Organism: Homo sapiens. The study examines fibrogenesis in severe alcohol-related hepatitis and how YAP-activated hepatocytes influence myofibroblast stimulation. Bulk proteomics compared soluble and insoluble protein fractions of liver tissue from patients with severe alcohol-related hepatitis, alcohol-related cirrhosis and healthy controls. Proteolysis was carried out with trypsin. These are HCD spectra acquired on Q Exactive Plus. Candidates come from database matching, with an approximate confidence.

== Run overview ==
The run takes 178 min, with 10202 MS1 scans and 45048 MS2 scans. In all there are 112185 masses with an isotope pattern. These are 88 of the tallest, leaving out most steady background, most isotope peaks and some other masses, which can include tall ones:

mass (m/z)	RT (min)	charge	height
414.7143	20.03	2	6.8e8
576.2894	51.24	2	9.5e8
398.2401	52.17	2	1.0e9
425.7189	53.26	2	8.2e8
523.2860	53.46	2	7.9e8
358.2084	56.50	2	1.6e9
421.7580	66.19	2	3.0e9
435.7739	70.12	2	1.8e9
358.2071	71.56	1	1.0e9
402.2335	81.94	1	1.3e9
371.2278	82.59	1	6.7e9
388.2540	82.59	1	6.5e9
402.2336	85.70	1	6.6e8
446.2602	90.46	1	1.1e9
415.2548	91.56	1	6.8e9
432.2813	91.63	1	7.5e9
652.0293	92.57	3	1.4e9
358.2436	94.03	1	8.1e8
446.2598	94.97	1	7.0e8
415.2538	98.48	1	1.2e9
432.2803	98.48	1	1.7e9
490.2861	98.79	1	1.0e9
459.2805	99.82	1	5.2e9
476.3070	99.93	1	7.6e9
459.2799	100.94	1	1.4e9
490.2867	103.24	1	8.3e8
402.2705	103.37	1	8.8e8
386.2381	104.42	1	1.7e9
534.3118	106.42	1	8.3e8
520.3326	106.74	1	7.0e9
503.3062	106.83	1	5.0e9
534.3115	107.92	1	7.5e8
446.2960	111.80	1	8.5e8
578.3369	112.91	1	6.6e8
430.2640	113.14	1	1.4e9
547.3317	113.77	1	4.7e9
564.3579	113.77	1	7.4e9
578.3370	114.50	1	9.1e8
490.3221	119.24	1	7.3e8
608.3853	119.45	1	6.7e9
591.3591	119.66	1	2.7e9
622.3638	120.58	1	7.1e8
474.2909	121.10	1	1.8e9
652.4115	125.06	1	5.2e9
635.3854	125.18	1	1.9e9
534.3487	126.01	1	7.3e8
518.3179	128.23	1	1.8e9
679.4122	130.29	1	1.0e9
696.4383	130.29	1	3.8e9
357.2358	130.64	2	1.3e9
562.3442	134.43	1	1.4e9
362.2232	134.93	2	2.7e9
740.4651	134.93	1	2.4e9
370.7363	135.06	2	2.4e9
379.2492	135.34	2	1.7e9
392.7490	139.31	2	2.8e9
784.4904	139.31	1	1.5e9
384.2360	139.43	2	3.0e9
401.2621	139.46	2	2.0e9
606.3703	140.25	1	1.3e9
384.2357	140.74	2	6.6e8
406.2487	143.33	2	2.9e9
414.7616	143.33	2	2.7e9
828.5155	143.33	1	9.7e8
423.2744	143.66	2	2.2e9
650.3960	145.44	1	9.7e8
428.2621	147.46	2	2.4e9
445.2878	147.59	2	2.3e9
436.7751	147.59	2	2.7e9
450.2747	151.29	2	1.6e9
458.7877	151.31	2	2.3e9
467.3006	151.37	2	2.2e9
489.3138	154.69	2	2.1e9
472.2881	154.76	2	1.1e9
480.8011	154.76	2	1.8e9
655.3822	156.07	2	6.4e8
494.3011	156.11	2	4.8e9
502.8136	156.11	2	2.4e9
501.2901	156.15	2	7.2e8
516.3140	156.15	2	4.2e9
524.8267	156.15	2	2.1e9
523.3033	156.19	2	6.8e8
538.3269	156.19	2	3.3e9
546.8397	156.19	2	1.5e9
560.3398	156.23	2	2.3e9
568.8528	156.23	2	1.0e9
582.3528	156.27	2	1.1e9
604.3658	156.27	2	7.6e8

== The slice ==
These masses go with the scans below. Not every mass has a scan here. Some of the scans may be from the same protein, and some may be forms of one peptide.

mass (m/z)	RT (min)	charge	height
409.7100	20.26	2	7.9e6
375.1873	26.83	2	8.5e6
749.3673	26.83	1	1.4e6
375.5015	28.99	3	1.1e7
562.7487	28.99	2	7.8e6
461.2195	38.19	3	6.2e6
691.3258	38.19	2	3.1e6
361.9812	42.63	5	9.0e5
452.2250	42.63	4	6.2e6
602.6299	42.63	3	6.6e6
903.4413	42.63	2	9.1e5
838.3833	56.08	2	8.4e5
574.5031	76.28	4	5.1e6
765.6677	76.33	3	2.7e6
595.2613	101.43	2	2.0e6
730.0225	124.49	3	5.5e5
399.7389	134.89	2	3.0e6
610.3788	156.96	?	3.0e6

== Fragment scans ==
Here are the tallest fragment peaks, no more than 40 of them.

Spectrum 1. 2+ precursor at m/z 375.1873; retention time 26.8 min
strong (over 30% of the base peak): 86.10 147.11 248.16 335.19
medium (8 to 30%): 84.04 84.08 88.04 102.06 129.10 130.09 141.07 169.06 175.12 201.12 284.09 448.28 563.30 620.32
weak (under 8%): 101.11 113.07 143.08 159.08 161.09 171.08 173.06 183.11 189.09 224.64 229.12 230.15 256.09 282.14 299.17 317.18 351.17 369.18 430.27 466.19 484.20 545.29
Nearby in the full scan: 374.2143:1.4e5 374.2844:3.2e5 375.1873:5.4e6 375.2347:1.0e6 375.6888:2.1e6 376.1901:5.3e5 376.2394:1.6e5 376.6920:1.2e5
Ions assigned:
ion	m/z
immonium E-H2O	84.04
immonium K-NH3	84.08
immonium L/I	86.10
immonium D	88.04
immonium K	101.11
a1	102.06
y1-H2O	129.10
y1-NH3	130.09
y1	147.11
a2	159.08
int ST-CO	161.09
b2-H2O	169.06
int ST-H2O	171.08
int GD	173.06
int LS-H2O	183.11
int ST	189.09
int LS	201.12
y4 2+	224.64
int DL	229.12
y2-H2O	230.15
y2	248.16
b3-H2O	284.09
y3-H2O	317.18
y3	335.19
y4-H2O	430.27
y4	448.28
b5-H2O	484.20
y5-H2O	545.29
y5	563.30
y6	620.32
Matches: {"EGDLSTK": "99%"}

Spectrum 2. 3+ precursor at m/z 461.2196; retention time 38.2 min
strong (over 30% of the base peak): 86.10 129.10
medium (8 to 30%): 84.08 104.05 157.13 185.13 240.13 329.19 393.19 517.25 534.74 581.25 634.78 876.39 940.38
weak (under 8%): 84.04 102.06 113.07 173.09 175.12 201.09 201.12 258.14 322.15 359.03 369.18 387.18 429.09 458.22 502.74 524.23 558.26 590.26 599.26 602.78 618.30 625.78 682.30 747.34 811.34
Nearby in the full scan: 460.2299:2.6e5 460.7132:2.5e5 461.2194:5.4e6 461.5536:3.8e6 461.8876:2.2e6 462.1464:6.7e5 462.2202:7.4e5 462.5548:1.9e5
Ions assigned:
ion	m/z
immonium E-H2O	84.04
immonium K-NH3	84.08
immonium L/I	86.10
immonium E	102.06
immonium M	104.05
a2	157.13
int AE-CO	173.09
y1	175.12
b2	185.13
int AE	201.09
int EK-H2O	240.13
int EK	258.14
y2	322.15
y3-CH4SO	329.19
int EKE-H2O	369.18
int EKE	387.18
y3	393.19
int AEKE	458.22
y9-CH4SO 2+	502.74
y5-CH4SO	517.25
y4	524.23
y9 2+	534.74
y5	581.25
y10-H2O 2+	590.26
y10 2+	599.26
y11-CH4SO 2+	602.78
y6-CH4SO	618.30
y11-H2O 2+	625.78
y11 2+	634.78
y6	682.30
y7-CH4SO	747.34
y7	811.34
y8-CH4SO	876.39
y8	940.38
Matches: {"LAEKEETGMAM(+15.99)R": "99%"}

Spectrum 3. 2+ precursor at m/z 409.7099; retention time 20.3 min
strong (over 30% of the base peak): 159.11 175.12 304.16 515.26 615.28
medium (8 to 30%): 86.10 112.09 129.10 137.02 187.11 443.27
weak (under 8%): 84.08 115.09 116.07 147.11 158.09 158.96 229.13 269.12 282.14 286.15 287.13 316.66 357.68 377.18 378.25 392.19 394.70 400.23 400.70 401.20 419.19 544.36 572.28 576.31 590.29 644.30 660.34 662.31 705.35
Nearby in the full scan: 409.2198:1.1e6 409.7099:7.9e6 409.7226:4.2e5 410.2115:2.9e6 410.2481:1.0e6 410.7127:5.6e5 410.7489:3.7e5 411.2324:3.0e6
Ions assigned:
ion	m/z
immonium R-NH3	112.09
y1-NH3	158.09
a2	159.11
y1	175.12
b2	187.11
y2-H2O	286.15
y2-NH3	287.13
y2	304.16
y5 2+	316.66
y6-NH3 2+	357.68
b4	400.23
precursor-H2O 2+	400.70
precursor-NH3 2+	401.20
y3	419.19
b5	515.26
y5-NH3	615.28
b6	644.30
Matches: {"SVGRDER": "98%"}

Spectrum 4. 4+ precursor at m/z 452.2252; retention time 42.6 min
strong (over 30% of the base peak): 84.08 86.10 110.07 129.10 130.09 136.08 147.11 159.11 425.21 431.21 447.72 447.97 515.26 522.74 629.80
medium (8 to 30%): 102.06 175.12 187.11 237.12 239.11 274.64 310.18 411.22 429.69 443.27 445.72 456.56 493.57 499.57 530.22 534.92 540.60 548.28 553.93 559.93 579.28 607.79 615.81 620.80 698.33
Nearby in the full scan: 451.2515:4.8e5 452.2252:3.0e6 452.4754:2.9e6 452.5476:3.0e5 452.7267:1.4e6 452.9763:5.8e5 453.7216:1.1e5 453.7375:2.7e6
Ions assigned:
ion	m/z
immonium K-NH3	84.08
immonium L/I	86.10
immonium E	102.06
immonium H	110.07
y1-H2O	129.10
y1-NH3	130.09
immonium Y	136.08
y1	147.11
a2	159.11
b2	187.11
int TH	239.11
y4 2+	274.64
y2	310.18
y3	411.22
y10 3+	431.21
precursor-H2O 4+	447.72
precursor-NH3 4+	447.97
b13 3+	499.57
b5	515.26
b9 2+	522.74
int DERE	530.22
y13 3+	540.60
y4	548.28
b14 3+	553.93
b10 2+	579.28
b11-H2O 2+	620.80
b11 2+	629.80
b12 2+	698.33
Matches: {"SVGRDEREDITHTYK": "99%"}

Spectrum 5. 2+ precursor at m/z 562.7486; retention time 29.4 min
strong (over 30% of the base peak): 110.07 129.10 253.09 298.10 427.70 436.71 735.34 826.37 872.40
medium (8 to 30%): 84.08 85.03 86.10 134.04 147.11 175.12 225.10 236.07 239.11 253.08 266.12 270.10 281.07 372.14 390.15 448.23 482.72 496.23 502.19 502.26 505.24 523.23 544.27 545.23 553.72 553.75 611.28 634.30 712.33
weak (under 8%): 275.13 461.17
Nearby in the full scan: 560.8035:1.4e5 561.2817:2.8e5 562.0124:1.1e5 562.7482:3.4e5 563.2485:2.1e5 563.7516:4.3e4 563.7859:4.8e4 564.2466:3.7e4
Ions assigned:
ion	m/z
immonium L/I	86.10
immonium H	110.07
y1	175.12
a2	225.10
int HT	239.11
b2	253.09
int HH	275.13
b3-H2O	372.14
b3	390.15
y7-H2O 2+	427.70
y7 2+	436.71
y3	448.23
y8-H2O 2+	496.23
y8 2+	505.24
y5	634.30
y6	735.34
y7	872.40
Matches: {"DHHTADLC(+57.02)R": "99%"}

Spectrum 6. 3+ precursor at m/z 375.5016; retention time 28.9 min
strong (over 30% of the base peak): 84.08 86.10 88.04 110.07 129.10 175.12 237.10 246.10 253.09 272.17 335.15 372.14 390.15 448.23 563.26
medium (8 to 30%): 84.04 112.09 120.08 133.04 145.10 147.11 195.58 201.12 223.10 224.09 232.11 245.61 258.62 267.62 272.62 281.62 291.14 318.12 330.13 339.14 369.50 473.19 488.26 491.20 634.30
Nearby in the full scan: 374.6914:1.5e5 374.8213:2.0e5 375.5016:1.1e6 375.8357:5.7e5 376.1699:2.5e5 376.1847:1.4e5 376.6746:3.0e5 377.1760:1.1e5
Same neutral mass as scan 5, at another charge. Shared peaks include that scan's b2, b3, y1, y3 and y5.
Ions assigned:
ion	m/z
immonium L/I	86.10
a1	88.04
immonium H	110.07
immonium R-NH3	112.09
immonium C(cam)	133.04
y1	175.12
b3 2+	195.58
b4-H2O 2+	237.10
b4 2+	246.10
b2	253.09
b5-H2O 2+	272.62
b5 2+	281.62
y2-NH3	318.12
b6-H2O 2+	330.13
y2	335.15
b6 2+	339.14
precursor-H2O 3+	369.50
b3-H2O	372.14
b3	390.15
y3	448.23
b4-H2O	473.19
b4	491.20
y4	563.26
y5	634.30
Matches: {"DHHTADLC(+57.02)R": "99%"}

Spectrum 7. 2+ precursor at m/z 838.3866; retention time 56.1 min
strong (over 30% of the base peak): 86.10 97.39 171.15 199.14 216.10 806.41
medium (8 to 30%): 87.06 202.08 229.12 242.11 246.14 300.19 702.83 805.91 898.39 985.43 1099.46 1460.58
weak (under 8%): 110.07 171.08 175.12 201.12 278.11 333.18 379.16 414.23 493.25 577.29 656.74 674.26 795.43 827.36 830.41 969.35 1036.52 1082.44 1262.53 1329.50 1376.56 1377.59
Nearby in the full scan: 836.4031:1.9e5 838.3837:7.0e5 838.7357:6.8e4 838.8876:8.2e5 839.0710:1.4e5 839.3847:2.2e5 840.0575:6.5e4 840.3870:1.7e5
Ions assigned:
ion	m/z
immonium L/I	86.10
immonium N	87.06
immonium H	110.07
a2	171.15
b2	199.14
int VT	201.12
int NS	202.08
int TN	216.10
y2-NH3	229.12
y2	246.14
int NY	278.11
b3	300.19
y3	333.18
int TNY	379.16
b4	414.23
b5	577.29
y7	827.36
y8	898.39
y9	985.43
y10-NH3	1082.44
y10	1099.46
y11	1262.53
y12	1376.56
y13-NH3	1460.58
Matches: {"VVTNYNSAHDQNSNL": "99%"}

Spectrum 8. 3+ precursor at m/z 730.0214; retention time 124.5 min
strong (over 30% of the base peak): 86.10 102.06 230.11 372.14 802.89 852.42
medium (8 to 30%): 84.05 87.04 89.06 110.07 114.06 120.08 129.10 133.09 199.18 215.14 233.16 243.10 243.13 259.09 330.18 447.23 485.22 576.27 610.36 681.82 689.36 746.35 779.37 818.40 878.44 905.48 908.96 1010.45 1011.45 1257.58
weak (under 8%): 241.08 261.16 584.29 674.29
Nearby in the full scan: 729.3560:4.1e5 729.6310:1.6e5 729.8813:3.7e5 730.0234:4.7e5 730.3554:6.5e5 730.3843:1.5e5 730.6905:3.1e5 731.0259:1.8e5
Ions assigned:
ion	m/z
immonium E-H2O	84.05
immonium L/I	86.10
immonium E	102.06
b1	114.06
int EL-CO	215.14
int EE-H2O	241.08
b2	243.10
int EL	243.13
int EE	259.09
b3	372.14
y4	447.23
b4	485.22
y5	576.27
b5	584.29
y11 2+	681.82
y6	689.36
y12 2+	746.35
y13 2+	802.89
y7	818.40
y14 2+	852.42
y15 2+	908.96
b10	1257.58
Matches: {"(+42.01)-AEELVLERC(+57.02)DLELETNGR": "99%"}

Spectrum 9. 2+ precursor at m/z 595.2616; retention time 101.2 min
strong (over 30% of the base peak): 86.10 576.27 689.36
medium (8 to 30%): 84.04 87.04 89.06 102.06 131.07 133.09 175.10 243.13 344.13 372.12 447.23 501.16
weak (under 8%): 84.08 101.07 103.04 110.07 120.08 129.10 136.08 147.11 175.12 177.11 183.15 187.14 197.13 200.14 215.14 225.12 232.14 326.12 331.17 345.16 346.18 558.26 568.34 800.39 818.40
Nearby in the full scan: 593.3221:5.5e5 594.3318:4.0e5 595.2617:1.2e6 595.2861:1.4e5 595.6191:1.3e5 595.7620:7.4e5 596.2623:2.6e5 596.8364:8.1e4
Against scan 8, the neutral mass is about 998.53 Da lighter. The peaks in common include that scan's y4, y5, y6 and y7.
Ions assigned:
ion	m/z
immonium E-H2O	84.04
immonium L/I	86.10
immonium E	102.06
y1	175.12
int LE-CO	215.14
int LE-H2O	225.12
y2	232.14
int LE	243.13
a3	344.13
y3	346.18
b3	372.12
y4	447.23
b4	501.16
y5-H2O	558.26
y5	576.27
y6	689.36
y7-H2O	800.39
y7	818.40
Matches: {"C(+39.99)DLELETNGR": "70%", "other": "30%"}

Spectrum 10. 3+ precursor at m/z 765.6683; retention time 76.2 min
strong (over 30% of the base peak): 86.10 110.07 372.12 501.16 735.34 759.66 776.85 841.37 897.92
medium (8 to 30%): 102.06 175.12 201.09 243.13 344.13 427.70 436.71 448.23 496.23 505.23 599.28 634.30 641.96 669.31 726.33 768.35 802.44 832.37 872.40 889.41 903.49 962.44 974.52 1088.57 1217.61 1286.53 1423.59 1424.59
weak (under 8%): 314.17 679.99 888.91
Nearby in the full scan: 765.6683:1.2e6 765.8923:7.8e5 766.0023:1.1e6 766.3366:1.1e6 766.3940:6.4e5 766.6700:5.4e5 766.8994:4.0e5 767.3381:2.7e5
Relative to scan 6, the neutral mass is about 1170.50 Da heavier. Shared peaks include scan 6's y1, y3 and y5. Shifted by that mass: that scan's b2 to 1423.59 (b12 here).
Ions assigned:
ion	m/z
immonium L/I	86.10
immonium E	102.06
immonium H	110.07
y1	175.12
int LE	243.13
a3	344.13
b3	372.12
y7-H2O 2+	427.70
y7 2+	436.71
y3	448.23
y8-H2O 2+	496.23
b4	501.16
y8 2+	505.23
y5	634.30
y16 3+	641.96
y11 2+	669.31
y12 2+	726.33
y6	735.34
precursor-H2O 3+	759.66
y13-NH3 2+	768.35
y13 2+	776.85
y14-H2O 2+	832.37
y14 2+	841.37
y7	872.40
y15-H2O 2+	888.91
y15-NH3 2+	889.41
y15 2+	897.92
y16 2+	962.44
b11	1286.53
b12	1423.59
b12 M+1	1424.59
Matches: {"C(+39.99)DLELETNGRDHHTADLC(+57.02)R": "70%", "other": "30%"}

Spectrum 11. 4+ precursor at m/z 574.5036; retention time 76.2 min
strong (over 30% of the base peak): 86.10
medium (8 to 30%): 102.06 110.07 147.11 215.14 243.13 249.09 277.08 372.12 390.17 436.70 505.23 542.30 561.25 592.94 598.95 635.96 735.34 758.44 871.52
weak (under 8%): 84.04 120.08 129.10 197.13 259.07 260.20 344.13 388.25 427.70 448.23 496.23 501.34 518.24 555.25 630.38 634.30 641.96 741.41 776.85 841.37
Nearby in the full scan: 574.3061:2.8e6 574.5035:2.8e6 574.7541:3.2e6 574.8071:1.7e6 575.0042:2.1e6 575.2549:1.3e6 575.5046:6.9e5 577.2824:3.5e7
Compared with scan 5, this peptide measures about 1170.50 Da heavier. Shared peaks include scan 5's y3, y5, y6, y7 2+ and y8 2+.
Ions assigned:
ion	m/z
immonium E-H2O	84.04
immonium L/I	86.10
immonium E	102.06
immonium H	110.07
int LE-CO	215.14
int LE	243.13
a3	344.13
b3	372.12
y7-H2O 2+	427.70
y7 2+	436.70
y3	448.23
y8-H2O 2+	496.23
y8 2+	505.23
y13 3+	518.24
y14 3+	561.25
y15 3+	598.95
y5	634.30
y16 3+	641.96
y6	735.34
y13 2+	776.85
y14 2+	841.37
Matches: {"C(+39.99)DLELETNGRDHHTADLC(+57.02)R": "70%", "other": "30%"}

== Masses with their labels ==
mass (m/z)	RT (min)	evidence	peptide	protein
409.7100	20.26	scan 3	SVGRDER	TGM2
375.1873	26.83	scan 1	EGDLSTK	TGM2
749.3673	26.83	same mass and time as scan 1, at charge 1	EGDLSTK	TGM2
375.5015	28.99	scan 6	DHHTADLC(+57.02)R	TGM2
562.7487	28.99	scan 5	DHHTADLC(+57.02)R	TGM2
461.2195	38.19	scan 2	LAEKEETGMAM(+15.99)R	TGM2
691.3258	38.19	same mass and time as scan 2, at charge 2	LAEKEETGMAM(+15.99)R	TGM2
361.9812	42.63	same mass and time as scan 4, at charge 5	SVGRDEREDITHTYK	TGM2
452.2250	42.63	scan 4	SVGRDEREDITHTYK	TGM2
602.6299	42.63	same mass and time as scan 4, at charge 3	SVGRDEREDITHTYK	TGM2
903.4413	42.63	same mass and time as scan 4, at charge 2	SVGRDEREDITHTYK	TGM2
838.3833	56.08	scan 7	VVTNYNSAHDQNSNL	TGM2
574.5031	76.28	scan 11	C(+39.99)DLELETNGRDHHTADLC(+57.02)R (uncertain)	TGM2, if the peptide is right
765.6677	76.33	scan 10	C(+39.99)DLELETNGRDHHTADLC(+57.02)R (uncertain)	TGM2, if the peptide is right
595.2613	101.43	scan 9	C(+39.99)DLELETNGR (uncertain)	TGM2, if the peptide is right
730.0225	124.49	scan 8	(+42.01)-AEELVLERC(+57.02)DLELETNGR	TGM2
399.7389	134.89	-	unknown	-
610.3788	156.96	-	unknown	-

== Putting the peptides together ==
- Scans 1, 2, 3, 4, 5, 6, 7 and 8: 7 peptides of Protein-glutamine gamma-glutamyltransferase 2 (TGM2, P21980). These scans cover residues 2-28, 297-311, 381-387, 430-444 and 465-476 of its 687 residues. Scans 9, 10 and 11 may belong here too.